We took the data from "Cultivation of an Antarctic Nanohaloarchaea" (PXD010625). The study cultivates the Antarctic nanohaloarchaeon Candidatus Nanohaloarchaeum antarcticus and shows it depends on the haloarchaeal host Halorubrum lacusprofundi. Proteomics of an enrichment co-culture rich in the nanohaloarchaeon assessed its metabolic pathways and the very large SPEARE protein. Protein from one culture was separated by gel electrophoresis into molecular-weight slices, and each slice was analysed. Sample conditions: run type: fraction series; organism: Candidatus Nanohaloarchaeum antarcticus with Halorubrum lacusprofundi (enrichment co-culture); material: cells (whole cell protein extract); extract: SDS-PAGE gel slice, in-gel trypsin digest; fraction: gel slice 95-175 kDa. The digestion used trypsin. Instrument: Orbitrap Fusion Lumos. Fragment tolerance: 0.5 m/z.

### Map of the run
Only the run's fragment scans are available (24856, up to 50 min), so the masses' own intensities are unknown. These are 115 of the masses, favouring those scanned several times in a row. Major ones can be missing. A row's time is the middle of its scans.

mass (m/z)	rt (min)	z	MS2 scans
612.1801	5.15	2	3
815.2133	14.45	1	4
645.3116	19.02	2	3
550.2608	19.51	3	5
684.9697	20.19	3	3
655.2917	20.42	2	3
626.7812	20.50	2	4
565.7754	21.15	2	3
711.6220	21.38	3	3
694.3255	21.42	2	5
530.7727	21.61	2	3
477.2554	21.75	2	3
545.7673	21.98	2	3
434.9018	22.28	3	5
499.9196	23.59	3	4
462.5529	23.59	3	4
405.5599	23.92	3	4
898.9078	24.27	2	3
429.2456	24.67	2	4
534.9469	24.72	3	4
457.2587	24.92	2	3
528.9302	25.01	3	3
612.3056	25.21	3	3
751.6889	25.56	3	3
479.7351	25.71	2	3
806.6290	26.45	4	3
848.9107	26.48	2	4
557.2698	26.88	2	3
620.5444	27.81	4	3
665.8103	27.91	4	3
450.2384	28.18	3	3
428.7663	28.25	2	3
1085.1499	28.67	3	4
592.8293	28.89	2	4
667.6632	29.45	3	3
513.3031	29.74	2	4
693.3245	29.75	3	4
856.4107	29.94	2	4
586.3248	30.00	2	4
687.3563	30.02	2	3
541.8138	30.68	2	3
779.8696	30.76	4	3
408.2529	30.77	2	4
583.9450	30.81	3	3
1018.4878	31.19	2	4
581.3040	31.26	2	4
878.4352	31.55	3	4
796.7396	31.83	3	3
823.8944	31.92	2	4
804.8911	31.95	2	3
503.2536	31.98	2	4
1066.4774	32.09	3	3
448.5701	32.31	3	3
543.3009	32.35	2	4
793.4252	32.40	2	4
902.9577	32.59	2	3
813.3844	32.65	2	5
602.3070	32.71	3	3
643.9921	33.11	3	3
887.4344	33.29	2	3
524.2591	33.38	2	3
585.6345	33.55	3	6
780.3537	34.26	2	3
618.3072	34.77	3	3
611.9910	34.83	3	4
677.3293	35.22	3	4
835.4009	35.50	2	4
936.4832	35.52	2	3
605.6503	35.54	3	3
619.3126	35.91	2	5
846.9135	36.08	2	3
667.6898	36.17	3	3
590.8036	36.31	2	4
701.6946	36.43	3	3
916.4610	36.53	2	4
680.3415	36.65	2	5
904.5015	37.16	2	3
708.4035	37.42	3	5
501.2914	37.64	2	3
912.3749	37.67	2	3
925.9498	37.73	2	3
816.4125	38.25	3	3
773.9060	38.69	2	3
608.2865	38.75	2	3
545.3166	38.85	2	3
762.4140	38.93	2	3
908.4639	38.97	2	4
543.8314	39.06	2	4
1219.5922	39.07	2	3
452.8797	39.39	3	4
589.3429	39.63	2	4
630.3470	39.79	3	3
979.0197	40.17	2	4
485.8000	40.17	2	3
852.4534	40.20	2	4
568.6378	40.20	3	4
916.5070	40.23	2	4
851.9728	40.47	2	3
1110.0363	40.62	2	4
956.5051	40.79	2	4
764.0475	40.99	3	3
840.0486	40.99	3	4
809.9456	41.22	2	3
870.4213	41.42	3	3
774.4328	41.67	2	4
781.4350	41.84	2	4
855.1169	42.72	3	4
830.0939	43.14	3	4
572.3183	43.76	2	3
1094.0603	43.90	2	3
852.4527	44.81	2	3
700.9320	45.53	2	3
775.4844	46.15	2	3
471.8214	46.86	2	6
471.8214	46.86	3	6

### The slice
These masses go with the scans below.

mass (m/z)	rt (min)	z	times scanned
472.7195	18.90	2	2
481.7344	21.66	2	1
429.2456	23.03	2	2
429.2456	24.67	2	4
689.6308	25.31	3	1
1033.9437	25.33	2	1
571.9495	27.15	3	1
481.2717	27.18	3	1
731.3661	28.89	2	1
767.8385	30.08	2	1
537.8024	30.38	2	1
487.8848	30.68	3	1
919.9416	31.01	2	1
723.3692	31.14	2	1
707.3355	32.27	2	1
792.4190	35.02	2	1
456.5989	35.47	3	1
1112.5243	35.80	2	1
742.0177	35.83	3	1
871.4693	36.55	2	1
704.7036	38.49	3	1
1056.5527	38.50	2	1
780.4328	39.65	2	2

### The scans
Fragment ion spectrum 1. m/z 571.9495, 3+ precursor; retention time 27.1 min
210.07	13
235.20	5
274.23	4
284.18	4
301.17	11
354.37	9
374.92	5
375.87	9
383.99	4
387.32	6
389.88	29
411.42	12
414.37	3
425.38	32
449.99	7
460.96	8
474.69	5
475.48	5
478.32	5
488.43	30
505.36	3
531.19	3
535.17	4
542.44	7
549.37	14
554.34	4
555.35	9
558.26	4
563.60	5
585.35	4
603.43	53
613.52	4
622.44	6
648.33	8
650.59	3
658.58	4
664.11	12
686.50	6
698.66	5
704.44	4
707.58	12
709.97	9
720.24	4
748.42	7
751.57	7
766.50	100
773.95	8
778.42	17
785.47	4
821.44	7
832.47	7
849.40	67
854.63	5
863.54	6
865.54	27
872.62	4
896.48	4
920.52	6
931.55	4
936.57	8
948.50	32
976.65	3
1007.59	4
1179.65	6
Best hit: YHPHGDAAVYDTIVR
Confidence: very high, 99%
Other candidates: nothing close
Annotated peaks:
mz,ion
274.23,y(2)
387.32,y(3)
488.43,y(4)
603.43,y(5)
766.50,y(6)
865.54,y(7)
936.57,y(8)
1007.59,y(9)
1179.65,y(11)
707.58,y(13) 2+
301.17,b(2)
354.37,b(6) 2+
778.42,b(7)
389.88,b(7) 2+
849.40,b(8)
425.38,b(8) 2+
948.50,b(9)
748.42,y(6)-H2O

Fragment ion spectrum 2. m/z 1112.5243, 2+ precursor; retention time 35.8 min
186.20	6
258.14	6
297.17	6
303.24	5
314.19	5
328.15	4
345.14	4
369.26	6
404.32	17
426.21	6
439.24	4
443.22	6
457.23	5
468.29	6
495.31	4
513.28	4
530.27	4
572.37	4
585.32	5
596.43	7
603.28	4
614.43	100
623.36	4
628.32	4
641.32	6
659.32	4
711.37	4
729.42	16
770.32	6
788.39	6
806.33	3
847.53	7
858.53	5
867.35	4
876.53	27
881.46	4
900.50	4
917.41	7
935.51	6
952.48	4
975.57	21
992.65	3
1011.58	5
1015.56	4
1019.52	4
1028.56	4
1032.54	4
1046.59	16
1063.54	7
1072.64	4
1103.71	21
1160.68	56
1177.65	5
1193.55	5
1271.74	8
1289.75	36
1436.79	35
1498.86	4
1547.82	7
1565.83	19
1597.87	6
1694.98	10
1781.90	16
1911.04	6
Best hit: GQQESEEFEGGAVFDPITGVK
Confidence: very high, 99%
Other candidates: nothing close
Annotated peaks:
mz,ion
303.24,y(3)
404.32,y(4)
614.43,y(6)
729.42,y(7)
876.53,y(8)
975.57,y(9)
1046.59,y(10)
1160.68,y(12)
1289.75,y(13)
1436.79,y(14)
1565.83,y(15)
1694.98,y(16)
1781.90,y(17)
1911.04,y(18)
186.20,b(2)
314.19,b(3)
443.22,b(4)
530.27,b(5)
659.32,b(6)
788.39,b(7)
935.51,b(8)
596.43,y(6)-H2O
711.37,y(7)-H2O
858.53,y(8)-H2O
1028.56,y(10)-H2O
1271.74,y(13)-H2O
1547.82,y(15)-H2O
297.17,b(3)-NH3
426.21,b(4)-NH3
513.28,b(5)-NH3
641.32,b(6)-H2O
770.32,b(7)-H2O
917.41,b(8)-H2O

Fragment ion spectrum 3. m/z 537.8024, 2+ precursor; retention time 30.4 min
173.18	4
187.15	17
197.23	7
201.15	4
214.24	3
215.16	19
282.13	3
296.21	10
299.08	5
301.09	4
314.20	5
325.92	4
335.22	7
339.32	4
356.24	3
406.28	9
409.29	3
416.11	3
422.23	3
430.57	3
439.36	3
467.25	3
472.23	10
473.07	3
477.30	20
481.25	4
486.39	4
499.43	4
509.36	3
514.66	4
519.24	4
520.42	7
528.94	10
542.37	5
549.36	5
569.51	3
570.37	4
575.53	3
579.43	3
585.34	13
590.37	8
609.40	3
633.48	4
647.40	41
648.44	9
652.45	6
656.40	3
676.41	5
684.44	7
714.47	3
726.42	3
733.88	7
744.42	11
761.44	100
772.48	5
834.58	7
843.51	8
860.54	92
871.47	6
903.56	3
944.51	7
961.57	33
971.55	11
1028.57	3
Best hit: LTVNGIAAGMK
Confidence: very high, 99%
Other candidates: nothing close
Annotated peaks:
mz,ion
335.22,y(3)
406.28,y(4)
477.30,y(5)
590.37,y(6)
647.40,y(7)
761.44,y(8)
860.54,y(9)
961.57,y(10)
215.16,b(2)
314.20,b(3)
744.42,y(8)-NH3
843.51,y(9)-NH3
944.51,y(10)-NH3
472.23,y(10)-H2O 2+
197.23,b(2)-H2O
296.21,b(3)-H2O
467.25,b(5)-H2O
652.45,b(7)-NH3
187.15,a(2)
570.37,a(6)
528.94,p-H2O 2+
648.44,y(7) 13C

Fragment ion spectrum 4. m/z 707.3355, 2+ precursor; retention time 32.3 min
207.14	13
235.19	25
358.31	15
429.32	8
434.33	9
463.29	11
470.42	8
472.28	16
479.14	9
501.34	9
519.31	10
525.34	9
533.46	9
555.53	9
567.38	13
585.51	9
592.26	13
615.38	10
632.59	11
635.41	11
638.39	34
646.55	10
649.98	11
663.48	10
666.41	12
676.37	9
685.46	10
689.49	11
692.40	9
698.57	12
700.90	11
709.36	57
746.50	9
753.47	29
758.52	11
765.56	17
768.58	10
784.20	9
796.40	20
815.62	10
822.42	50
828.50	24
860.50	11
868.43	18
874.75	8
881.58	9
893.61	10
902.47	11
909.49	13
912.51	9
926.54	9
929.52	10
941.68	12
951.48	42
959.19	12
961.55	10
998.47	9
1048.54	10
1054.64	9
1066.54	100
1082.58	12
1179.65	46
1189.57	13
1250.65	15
Best hit: YAIDEIAANYDR
Confidence: very high, 99%
Other candidates: nothing close
Annotated peaks:
mz,ion
567.38,y(4)
638.39,y(5)
709.36,y(6)
822.42,y(7)
951.48,y(8)
1066.54,y(9)
1179.65,y(10)
1250.65,y(11)
235.19,b(2)
463.29,b(4)
592.26,b(5)
961.55,b(9)
1048.54,y(9)-H2O
758.52,b(7)-H2O
207.14,a(2)
698.57,p-H2O 2+

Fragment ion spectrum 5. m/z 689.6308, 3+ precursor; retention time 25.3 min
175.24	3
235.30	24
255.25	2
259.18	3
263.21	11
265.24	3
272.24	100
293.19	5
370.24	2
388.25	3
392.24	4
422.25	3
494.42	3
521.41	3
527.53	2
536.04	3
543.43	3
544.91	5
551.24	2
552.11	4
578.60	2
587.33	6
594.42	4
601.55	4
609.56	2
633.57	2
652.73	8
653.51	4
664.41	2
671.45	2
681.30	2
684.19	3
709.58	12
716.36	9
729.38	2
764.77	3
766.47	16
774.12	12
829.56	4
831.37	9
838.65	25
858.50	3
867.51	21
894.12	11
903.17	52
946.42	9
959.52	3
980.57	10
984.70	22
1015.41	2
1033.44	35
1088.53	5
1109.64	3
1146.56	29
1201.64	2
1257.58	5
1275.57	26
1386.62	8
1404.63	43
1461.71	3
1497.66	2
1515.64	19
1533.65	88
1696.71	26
Best hit: VYEEELSDDEAEDRDPR
Confidence: very high, 99%
Other candidates: nothing close
Annotated peaks:
mz,ion
175.24,y(1)
272.24,y(2)
858.50,y(7)
494.42,y(8) 2+
609.56,y(10) 2+
652.73,y(11) 2+
709.58,y(12) 2+
774.12,y(13) 2+
838.65,y(14) 2+
903.17,y(15) 2+
984.70,y(16) 2+
263.21,b(2)
392.24,b(3)
521.41,b(4)
370.24,y(3)-NH3
894.12,y(15)-H2O 2+
235.30,a(2)

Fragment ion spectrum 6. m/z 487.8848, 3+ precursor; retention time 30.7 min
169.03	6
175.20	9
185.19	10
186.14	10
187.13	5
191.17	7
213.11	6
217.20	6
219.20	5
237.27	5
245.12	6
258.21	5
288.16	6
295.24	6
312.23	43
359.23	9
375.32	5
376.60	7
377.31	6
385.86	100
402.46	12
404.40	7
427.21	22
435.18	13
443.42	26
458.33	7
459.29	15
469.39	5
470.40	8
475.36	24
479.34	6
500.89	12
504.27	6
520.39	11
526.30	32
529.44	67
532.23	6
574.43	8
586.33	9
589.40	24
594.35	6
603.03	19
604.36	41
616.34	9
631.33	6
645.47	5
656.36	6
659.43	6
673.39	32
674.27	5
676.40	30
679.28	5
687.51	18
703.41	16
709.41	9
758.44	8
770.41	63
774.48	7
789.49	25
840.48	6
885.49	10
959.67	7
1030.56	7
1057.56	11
Best hit: EGAFGDDPFVDHR
Confidence: very high, 99%
Other candidates: nothing close
Annotated peaks:
mz,ion
175.20,y(1)
312.23,y(2)
427.21,y(3)
526.30,y(4)
673.39,y(5)
770.41,y(6)
385.86,y(6) 2+
885.49,y(7)
443.42,y(7) 2+
500.89,y(8) 2+
1057.56,y(9)
529.44,y(9) 2+
603.03,y(10) 2+
402.46,y(10) 3+
187.13,b(2)
258.21,b(3)
789.49,b(8)
295.24,y(2)-NH3
656.36,y(5)-NH3
520.39,y(9)-H2O 2+
169.03,b(2)-H2O

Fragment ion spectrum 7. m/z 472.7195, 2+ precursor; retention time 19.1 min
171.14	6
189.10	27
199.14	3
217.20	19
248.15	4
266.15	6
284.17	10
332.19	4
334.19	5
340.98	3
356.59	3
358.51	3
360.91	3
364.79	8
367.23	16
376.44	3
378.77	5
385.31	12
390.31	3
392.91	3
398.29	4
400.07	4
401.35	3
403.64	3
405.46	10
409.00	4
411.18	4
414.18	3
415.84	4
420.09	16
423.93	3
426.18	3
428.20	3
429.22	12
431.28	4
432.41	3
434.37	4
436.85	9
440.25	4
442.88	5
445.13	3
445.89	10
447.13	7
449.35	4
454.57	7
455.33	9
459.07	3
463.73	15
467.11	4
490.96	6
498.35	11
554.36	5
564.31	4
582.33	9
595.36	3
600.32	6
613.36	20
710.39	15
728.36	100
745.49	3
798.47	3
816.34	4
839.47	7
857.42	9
Best hit: SEDDLTHK
Confidence: moderate, 80%
Other candidates: SEDDITHK [very low, 20%]
The sequence fits with Ile and with Leu.
Annotated peaks, assuming the first:
mz,ion
284.17,y(2)
385.31,y(3)
498.35,y(4)
613.36,y(5)
728.36,y(6)
364.79,y(6) 2+
857.42,y(7)
217.20,b(2)
332.19,b(3)
798.47,b(7)
266.15,y(2)-H2O
367.23,y(3)-H2O
595.36,y(5)-H2O
710.39,y(6)-H2O
839.47,y(7)-H2O
199.14,b(2)-H2O
189.10,a(2)
429.22,y(7) 2+ or b(4)-H2O
463.73,p-H2O 2+

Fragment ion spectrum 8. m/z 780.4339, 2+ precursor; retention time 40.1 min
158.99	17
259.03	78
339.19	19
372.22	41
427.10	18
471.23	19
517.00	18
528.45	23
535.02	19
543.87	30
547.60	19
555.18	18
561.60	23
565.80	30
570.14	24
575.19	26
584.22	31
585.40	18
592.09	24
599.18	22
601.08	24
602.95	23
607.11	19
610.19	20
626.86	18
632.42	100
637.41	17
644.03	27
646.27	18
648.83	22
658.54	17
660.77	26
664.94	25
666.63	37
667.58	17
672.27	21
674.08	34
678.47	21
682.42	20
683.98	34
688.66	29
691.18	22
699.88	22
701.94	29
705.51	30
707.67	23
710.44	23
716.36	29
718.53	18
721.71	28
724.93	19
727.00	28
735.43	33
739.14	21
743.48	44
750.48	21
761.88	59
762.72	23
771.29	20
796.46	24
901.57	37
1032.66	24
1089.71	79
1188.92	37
Best hit: (+57.02)-SNLVGMGVLPLQFK
Confidence: moderate, 75%
Other candidates: nothing close
Annotated peaks:
mz,ion
632.42,y(5)
901.57,y(8)
1032.66,y(9)
517.00,y(9) 2+
1089.71,y(10)
259.03,b(2)
372.22,b(3)
471.23,b(4)
528.45,b(5)
716.36,b(7)

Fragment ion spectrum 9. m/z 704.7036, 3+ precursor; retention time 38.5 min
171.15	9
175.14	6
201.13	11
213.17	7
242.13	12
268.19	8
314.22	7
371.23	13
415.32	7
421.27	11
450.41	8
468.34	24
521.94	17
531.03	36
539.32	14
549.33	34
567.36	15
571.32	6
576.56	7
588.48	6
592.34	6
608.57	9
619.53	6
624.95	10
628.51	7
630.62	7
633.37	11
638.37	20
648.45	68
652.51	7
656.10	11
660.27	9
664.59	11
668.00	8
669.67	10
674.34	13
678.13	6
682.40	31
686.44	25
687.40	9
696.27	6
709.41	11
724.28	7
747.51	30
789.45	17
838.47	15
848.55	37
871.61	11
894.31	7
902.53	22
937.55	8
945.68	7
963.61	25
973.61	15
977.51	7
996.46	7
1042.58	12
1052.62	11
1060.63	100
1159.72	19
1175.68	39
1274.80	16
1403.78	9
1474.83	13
Best hit: GIAEPAVAEVDPDTVVQFVR
Confidence: very high, 99%
Other candidates: nothing close
Annotated peaks:
mz,ion
175.14,y(1)
421.27,y(3)
549.33,y(4)
648.45,y(5)
747.51,y(6)
848.55,y(7)
963.61,y(8)
1060.63,y(9)
531.03,y(9) 2+
1175.68,y(10)
588.48,y(10) 2+
1274.80,y(11)
1403.78,y(12)
1474.83,y(13)
871.61,y(16) 2+
171.15,b(2)
242.13,b(3)
371.23,b(4)
468.34,b(5)
539.32,b(6)
638.37,b(7)
709.41,b(8)
838.47,b(9)
937.55,b(10)
1052.62,b(11)
945.68,y(8)-H2O
1042.58,y(9)-H2O
450.41,b(5)-H2O
674.34,b(14)-H2O 2+

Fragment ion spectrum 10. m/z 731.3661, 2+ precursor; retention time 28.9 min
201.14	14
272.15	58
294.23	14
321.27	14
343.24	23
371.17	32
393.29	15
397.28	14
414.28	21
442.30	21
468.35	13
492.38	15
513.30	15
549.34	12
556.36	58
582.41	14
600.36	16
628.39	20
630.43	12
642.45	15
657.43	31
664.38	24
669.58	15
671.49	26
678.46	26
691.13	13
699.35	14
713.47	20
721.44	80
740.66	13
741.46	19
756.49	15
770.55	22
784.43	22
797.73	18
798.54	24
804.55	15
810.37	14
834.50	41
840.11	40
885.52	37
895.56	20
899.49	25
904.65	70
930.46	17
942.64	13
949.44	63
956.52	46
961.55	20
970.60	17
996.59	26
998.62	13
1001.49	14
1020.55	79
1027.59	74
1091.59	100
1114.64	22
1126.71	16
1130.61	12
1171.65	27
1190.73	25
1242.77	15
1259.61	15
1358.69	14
Best hit: AAEVAADIGGDVVM(+15.99)K
Confidence: very high, 99%
Other candidates: nothing close
Annotated peaks:
mz,ion
294.23,y(2)
393.29,y(3)
492.38,y(4)
664.38,y(6)
721.44,y(7)
834.50,y(8)
949.44,y(9)
1020.55,y(10)
1091.59,y(11)
1190.73,y(12)
272.15,b(3)
371.17,b(4)
442.30,b(5)
513.30,b(6)
628.39,b(7)
741.46,b(8)
798.54,b(9)
970.60,b(11)
343.24,a(4)
414.28,a(5)
600.36,a(7)
713.47,a(8)

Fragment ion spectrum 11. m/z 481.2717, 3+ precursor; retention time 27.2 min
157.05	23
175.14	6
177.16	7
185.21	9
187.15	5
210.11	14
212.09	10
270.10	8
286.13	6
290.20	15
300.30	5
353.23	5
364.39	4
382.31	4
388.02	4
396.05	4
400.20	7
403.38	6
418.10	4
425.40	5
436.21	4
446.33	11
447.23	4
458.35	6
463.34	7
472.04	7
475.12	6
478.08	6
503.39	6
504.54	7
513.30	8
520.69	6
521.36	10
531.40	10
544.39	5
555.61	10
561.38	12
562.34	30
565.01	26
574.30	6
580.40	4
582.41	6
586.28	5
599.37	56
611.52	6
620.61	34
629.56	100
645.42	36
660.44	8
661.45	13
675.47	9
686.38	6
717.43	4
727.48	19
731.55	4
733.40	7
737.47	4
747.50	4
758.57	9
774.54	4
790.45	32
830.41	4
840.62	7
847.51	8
Best hit: AIESSNLKPVIDR
Confidence: very high, 99%
Other candidates: nothing close
Annotated peaks:
mz,ion
175.14,y(1)
290.20,y(2)
403.38,y(3)
599.37,y(5)
727.48,y(6)
364.39,y(6) 2+
840.62,y(7)
521.36,y(9) 2+
565.01,y(10) 2+
629.56,y(11) 2+
185.21,b(2)
620.61,y(11)-H2O 2+
157.05,y(1)-H2O or a(2)

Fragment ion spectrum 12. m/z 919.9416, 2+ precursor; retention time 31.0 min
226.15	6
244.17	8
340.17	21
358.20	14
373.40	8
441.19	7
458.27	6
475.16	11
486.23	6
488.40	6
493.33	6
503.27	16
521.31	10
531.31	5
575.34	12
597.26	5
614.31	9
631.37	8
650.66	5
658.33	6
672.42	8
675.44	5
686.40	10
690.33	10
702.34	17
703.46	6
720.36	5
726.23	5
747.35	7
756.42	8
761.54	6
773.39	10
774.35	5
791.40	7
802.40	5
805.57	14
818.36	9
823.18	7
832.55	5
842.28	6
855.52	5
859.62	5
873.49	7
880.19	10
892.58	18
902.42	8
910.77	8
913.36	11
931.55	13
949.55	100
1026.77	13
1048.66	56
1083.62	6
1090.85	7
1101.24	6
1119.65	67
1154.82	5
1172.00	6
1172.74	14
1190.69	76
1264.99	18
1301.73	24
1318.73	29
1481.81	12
Best hit: ENNYQAAVGSTESDLIK
Confidence: very high, 99%
Other candidates: nothing close
Annotated peaks:
mz,ion
373.40,y(3)
488.40,y(4)
575.34,y(5)
805.57,y(7)
892.58,y(8)
949.55,y(9)
475.16,y(9) 2+
1048.66,y(10)
1119.65,y(11)
1190.69,y(12)
1318.73,y(13)
1481.81,y(14)
855.52,y(16) 2+
244.17,b(2)
358.20,b(3)
521.31,b(4)
720.36,b(6)
791.40,b(7)
686.40,y(6)-H2O
931.55,y(9)-H2O
1172.74,y(12)-H2O
1301.73,y(13)-NH3
226.15,b(2)-H2O
340.17,b(3)-H2O
503.27,b(4)-H2O
631.37,b(5)-H2O
702.34,b(6)-H2O
773.39,b(7)-H2O
873.49,b(8)-NH3
493.33,a(4)

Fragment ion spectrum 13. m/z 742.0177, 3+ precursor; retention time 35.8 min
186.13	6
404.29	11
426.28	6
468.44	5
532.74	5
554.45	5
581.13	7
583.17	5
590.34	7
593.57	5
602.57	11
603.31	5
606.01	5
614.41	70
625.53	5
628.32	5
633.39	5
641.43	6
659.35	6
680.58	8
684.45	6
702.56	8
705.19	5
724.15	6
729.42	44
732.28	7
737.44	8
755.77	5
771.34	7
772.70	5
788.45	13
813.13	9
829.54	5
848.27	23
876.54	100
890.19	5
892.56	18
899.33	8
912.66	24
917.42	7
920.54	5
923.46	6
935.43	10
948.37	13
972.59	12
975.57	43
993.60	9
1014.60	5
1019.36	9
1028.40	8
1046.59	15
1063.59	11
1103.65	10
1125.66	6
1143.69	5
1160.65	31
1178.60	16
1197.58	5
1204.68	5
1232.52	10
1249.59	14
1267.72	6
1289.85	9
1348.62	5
The same neutral mass as scan 2, at another charge and at about the same time. Shared peaks include scan 2's y(4), y(6), y(7), y(8), y(9), y(10), y(12) and y(13).
Best hit: GQQESEEFEGGAVFDPITGVK
Confidence: very high, 99%
Other candidates: nothing close
Annotated peaks:
mz,ion
404.29,y(4)
614.41,y(6)
729.42,y(7)
876.54,y(8)
975.57,y(9)
1046.59,y(10)
1103.65,y(11)
1160.65,y(12)
1289.85,y(13)
848.27,y(16) 2+
186.13,b(2)
659.35,b(6)
788.45,b(7)
935.43,b(8)
1178.60,b(11)
1249.59,b(12)
625.53,b(12) 2+
1348.62,b(13)
426.28,b(4)-NH3
771.34,b(7)-NH3
917.42,b(8)-H2O
1232.52,b(12)-NH3

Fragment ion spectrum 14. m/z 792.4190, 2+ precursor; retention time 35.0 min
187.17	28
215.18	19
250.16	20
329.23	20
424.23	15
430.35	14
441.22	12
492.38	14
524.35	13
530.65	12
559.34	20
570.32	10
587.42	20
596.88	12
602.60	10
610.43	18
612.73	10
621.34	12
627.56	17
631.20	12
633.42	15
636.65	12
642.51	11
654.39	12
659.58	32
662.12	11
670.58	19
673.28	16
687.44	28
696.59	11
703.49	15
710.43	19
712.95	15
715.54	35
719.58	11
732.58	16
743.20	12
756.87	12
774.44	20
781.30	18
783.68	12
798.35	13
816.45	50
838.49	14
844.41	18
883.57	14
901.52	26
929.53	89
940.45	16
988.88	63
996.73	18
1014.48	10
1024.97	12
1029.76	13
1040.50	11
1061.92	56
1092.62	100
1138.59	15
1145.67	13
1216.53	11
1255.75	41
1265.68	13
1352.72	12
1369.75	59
Best hit: TLNYYIEQEGLLK
Confidence: very high, 99%
Other candidates: nothing close
Annotated peaks:
mz,ion
430.35,y(4)
559.34,y(5)
687.44,y(6)
816.45,y(7)
929.53,y(8)
1092.62,y(9)
1255.75,y(10)
1369.75,y(11)
215.18,b(2)
329.23,b(3)
492.38,b(4)
1352.72,y(11)-NH3
187.17,a(2)
783.68,p-H2O 2+

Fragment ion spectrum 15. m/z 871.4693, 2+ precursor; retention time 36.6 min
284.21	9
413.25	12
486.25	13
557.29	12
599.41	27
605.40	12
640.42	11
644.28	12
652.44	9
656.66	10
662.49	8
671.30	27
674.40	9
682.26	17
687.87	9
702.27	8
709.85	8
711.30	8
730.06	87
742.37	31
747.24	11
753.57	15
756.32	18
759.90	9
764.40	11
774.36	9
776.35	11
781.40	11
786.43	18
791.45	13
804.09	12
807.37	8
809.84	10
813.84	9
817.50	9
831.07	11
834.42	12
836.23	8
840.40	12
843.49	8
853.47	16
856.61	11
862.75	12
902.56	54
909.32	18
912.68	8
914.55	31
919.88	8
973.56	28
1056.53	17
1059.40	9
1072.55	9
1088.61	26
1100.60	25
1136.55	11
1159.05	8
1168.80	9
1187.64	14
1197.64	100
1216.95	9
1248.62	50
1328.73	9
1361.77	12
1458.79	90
Best hit: AVIPLC(+57.02)DAPSIYAVPR
Confidence: very high, 99%
Other candidates: nothing close
Annotated peaks:
mz,ion
605.40,y(5)
902.56,y(8)
973.56,y(9)
1088.61,y(10)
1248.62,y(11)
1361.77,y(12)
1458.79,y(13)
730.06,y(13) 2+
786.43,y(14) 2+
836.23,y(15) 2+
284.21,b(3)
840.40,b(8)
862.75,p-H2O 2+

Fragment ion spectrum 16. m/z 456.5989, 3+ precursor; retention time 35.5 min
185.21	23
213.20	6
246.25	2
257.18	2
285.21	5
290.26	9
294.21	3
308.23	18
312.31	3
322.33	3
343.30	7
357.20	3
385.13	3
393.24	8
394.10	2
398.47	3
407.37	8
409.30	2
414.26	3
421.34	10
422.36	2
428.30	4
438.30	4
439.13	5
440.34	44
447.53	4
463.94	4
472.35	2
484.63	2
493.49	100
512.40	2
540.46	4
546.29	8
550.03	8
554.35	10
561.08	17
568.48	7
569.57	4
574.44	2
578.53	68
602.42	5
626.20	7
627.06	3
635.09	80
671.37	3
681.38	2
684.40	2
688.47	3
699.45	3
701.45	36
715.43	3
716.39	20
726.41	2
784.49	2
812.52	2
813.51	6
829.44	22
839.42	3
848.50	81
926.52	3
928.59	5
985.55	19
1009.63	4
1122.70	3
Best hit: VLGLHFFNPPVK
Confidence: very high, 99%
Other candidates: nothing close
Annotated peaks:
mz,ion
246.25,y(2)
343.30,y(3)
440.34,y(4)
554.35,y(5)
701.45,y(6)
848.50,y(7)
985.55,y(8)
493.49,y(8) 2+
550.03,y(9) 2+
578.53,y(10) 2+
635.09,y(11) 2+
213.20,b(2)
928.59,b(8)
1122.70,b(10)
684.40,y(6)-NH3
185.21,a(2)

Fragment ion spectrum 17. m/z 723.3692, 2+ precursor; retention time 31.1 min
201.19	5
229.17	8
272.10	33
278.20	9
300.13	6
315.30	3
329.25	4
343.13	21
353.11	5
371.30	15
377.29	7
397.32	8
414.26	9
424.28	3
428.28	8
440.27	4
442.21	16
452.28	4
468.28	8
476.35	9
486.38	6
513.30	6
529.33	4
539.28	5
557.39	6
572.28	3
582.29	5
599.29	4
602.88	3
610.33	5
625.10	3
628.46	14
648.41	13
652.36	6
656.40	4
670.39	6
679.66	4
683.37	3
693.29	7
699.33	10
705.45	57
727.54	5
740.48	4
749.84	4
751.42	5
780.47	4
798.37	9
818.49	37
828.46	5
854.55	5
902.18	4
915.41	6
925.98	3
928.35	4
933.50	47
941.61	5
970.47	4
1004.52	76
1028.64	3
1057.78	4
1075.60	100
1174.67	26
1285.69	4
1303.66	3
Compared with scan 10, the neutral mass is about 15.99 Da lighter. Recurring here: scan 10's b(3), b(4), b(5), b(6), b(7), b(9) and b(11). Moved by the same mass: scan 10's y(2) to 278.20, y(3) to 377.29, y(4) to 476.35, y(6) to 648.41, y(7) to 705.45.
Best hit: AAEVAADIGGDVVMK
Confidence: very high, 99%
Other candidates: nothing close
Annotated peaks:
mz,ion
278.20,y(2)
377.29,y(3)
476.35,y(4)
648.41,y(6)
705.45,y(7)
818.49,y(8)
933.50,y(9)
1004.52,y(10)
1075.60,y(11)
1174.67,y(12)
1303.66,y(13)
652.36,y(13) 2+
272.10,b(3)
371.30,b(4)
442.21,b(5)
513.30,b(6)
628.46,b(7)
798.37,b(9)
970.47,b(11)
1285.69,y(13)-H2O
424.28,b(5)-H2O
610.33,b(7)-H2O
780.47,b(9)-H2O
343.13,a(4)
414.26,a(5)

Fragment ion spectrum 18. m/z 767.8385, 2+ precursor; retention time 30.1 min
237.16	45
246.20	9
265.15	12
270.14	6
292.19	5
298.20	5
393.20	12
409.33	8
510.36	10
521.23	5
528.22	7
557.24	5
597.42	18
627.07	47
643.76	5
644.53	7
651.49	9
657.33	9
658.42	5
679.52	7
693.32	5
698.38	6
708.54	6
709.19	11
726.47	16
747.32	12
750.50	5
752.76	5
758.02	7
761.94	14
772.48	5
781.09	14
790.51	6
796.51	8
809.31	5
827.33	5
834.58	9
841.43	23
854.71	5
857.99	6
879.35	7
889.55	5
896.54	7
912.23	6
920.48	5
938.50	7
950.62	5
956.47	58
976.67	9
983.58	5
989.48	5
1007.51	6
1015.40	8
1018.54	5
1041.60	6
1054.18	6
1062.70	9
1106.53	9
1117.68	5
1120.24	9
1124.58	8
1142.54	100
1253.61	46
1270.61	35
Best hit: TYQWDDESTYVK
Confidence: very high, 99%
Other candidates: nothing close
Annotated peaks:
mz,ion
246.20,y(2)
409.33,y(3)
510.36,y(4)
597.42,y(5)
726.47,y(6)
841.43,y(7)
956.47,y(8)
1142.54,y(9)
1270.61,y(10)
265.15,b(2)
393.20,b(3)
809.31,b(6)
1124.58,y(9)-H2O
1253.61,y(10)-NH3
627.07,y(10)-H2O 2+
920.48,b(7)-H2O
1007.51,b(8)-H2O
237.16,a(2)

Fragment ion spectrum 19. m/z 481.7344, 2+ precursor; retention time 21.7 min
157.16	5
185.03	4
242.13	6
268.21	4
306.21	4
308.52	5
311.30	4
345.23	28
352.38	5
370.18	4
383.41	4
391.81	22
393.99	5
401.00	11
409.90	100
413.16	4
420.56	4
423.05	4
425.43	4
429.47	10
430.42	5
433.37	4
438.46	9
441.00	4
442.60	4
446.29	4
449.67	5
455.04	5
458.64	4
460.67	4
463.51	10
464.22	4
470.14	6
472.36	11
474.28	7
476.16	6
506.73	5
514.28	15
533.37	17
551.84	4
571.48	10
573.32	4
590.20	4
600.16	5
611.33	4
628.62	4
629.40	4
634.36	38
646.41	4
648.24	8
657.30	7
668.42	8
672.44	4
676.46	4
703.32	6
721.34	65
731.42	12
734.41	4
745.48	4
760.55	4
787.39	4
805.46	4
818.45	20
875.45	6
Best hit: SGPSTGMPTK
Confidence: very high, 99%
Other candidates: nothing close
Annotated peaks:
mz,ion
345.23,y(3)
533.37,y(5)
634.36,y(6)
721.34,y(7)
818.45,y(8)
409.90,y(8) 2+
875.45,y(9)
438.46,y(9) 2+
242.13,b(3)
703.32,y(7)-H2O
429.47,y(9)-H2O 2+

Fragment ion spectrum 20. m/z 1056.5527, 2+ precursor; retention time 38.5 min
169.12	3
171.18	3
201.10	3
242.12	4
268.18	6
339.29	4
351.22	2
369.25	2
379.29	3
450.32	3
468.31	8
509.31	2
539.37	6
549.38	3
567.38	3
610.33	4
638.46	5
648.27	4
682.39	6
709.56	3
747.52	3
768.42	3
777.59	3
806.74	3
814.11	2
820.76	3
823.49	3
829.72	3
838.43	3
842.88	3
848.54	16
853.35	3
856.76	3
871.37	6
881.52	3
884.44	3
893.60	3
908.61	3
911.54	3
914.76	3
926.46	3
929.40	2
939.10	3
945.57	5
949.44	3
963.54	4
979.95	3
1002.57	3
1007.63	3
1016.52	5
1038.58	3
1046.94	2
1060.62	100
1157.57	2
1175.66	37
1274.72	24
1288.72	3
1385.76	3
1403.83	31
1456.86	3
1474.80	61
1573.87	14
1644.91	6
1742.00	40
The same neutral mass as scan 9, at another charge and at about the same time. Recurring here: that scan's y(6), y(7), y(8), y(9), y(10), y(11), y(12) and y(13).
Best hit: GIAEPAVAEVDPDTVVQFVR
Confidence: very high, 99%
Other candidates: nothing close
Annotated peaks:
mz,ion
549.38,y(4)
747.52,y(6)
848.54,y(7)
963.54,y(8)
1060.62,y(9)
1175.66,y(10)
1274.72,y(11)
1403.83,y(12)
1474.80,y(13)
1573.87,y(14)
1644.91,y(15)
1742.00,y(16)
171.18,b(2)
242.12,b(3)
468.31,b(5)
539.37,b(6)
638.46,b(7)
709.56,b(8)
838.43,b(9)
945.57,y(8)-H2O
1157.57,y(10)-H2O
1385.76,y(12)-H2O
1456.86,y(13)-H2O
450.32,b(5)-H2O
610.33,a(7)

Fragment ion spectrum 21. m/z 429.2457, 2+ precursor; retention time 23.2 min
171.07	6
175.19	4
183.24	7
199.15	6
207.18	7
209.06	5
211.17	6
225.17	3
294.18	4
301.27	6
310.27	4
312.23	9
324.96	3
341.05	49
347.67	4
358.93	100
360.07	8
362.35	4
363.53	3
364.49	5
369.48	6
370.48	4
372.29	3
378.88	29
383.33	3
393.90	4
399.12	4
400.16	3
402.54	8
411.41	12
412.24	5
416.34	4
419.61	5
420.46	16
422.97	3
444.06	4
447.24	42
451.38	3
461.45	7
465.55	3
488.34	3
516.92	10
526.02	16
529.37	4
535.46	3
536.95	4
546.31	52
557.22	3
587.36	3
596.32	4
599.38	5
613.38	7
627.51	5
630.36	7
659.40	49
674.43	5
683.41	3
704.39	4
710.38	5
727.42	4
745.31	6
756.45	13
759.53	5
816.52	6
Best hit: TPLVSGQR
Confidence: very high, 99%
Other candidates: nothing close
Annotated peaks:
mz,ion
175.19,y(1)
447.24,y(4)
546.31,y(5)
659.40,y(6)
756.45,y(7)
378.88,y(7) 2+
199.15,b(2)
312.23,b(3)
411.41,b(4)
683.41,b(7)
294.18,b(3)-H2O
171.07,a(2)
420.46,p-H2O 2+
412.24,b(4) 13C

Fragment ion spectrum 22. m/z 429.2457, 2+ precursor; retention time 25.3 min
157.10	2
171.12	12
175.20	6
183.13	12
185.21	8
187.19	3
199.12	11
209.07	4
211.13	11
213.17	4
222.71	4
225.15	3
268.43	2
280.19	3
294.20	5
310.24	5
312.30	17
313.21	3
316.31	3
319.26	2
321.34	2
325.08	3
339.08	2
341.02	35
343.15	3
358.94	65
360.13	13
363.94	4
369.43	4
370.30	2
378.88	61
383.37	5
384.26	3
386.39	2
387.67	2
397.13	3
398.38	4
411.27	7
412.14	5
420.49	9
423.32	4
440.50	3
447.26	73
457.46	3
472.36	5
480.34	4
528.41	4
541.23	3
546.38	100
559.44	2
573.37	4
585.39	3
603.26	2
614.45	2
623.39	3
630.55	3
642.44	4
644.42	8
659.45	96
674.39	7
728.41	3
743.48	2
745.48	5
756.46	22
Same precursor as scan 21, but 2 min later. Recurring here: that scan's b(3), b(4), y(1), y(4), y(5), y(6), y(7) and y(7) 2+.
Best hit: TPLVSGQR
Confidence: very high, 99%
Other candidates: nothing close
Annotated peaks:
mz,ion
175.20,y(1)
447.26,y(4)
546.38,y(5)
659.45,y(6)
756.46,y(7)
378.88,y(7) 2+
199.12,b(2)
312.30,b(3)
411.27,b(4)
157.10,y(1)-H2O
343.15,y(3)-NH3
528.41,y(5)-H2O
294.20,b(3)-H2O
480.34,b(5)-H2O
171.12,a(2)
420.49,p-H2O 2+

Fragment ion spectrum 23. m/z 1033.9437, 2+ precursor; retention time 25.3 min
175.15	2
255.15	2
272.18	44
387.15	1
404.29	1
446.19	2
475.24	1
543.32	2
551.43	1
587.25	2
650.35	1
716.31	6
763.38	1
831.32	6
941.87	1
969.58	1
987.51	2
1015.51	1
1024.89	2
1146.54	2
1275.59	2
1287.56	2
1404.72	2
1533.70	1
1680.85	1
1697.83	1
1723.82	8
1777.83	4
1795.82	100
Best hit: VYEEELSDDEAEDRDPR
Confidence: very high, 99%
Other candidates: nothing close
Annotated peaks:
mz,ion
175.15,y(1)
272.18,y(2)
387.15,y(3)
543.32,y(4)
987.51,y(8)
650.35,b(5)
763.38,b(6)
1795.82,b(15)
255.15,y(2)-NH3
1287.56,y(11)-NH3
1777.83,b(15)-H2O

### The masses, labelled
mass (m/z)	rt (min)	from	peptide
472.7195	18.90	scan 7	SEDDLTHK (I or L uncertain)
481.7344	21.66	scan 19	SGPSTGMPTK
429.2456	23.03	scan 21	TPLVSGQR
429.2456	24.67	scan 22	TPLVSGQR
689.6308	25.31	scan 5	VYEEELSDDEAEDRDPR
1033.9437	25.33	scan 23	VYEEELSDDEAEDRDPR
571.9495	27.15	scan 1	YHPHGDAAVYDTIVR
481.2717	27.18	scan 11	AIESSNLKPVIDR
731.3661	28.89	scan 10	AAEVAADIGGDVVM(+15.99)K
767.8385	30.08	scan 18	TYQWDDESTYVK
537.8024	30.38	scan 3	LTVNGIAAGMK
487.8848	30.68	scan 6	EGAFGDDPFVDHR
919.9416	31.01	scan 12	ENNYQAAVGSTESDLIK
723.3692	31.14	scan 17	AAEVAADIGGDVVMK
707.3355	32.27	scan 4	YAIDEIAANYDR
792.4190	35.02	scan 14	TLNYYIEQEGLLK
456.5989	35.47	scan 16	VLGLHFFNPPVK
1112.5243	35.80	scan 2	GQQESEEFEGGAVFDPITGVK
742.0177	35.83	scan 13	GQQESEEFEGGAVFDPITGVK
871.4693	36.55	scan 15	AVIPLC(+57.02)DAPSIYAVPR
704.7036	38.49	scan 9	GIAEPAVAEVDPDTVVQFVR
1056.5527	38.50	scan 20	GIAEPAVAEVDPDTVVQFVR
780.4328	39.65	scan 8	(+57.02)-SNLVGMGVLPLQFK (uncertain)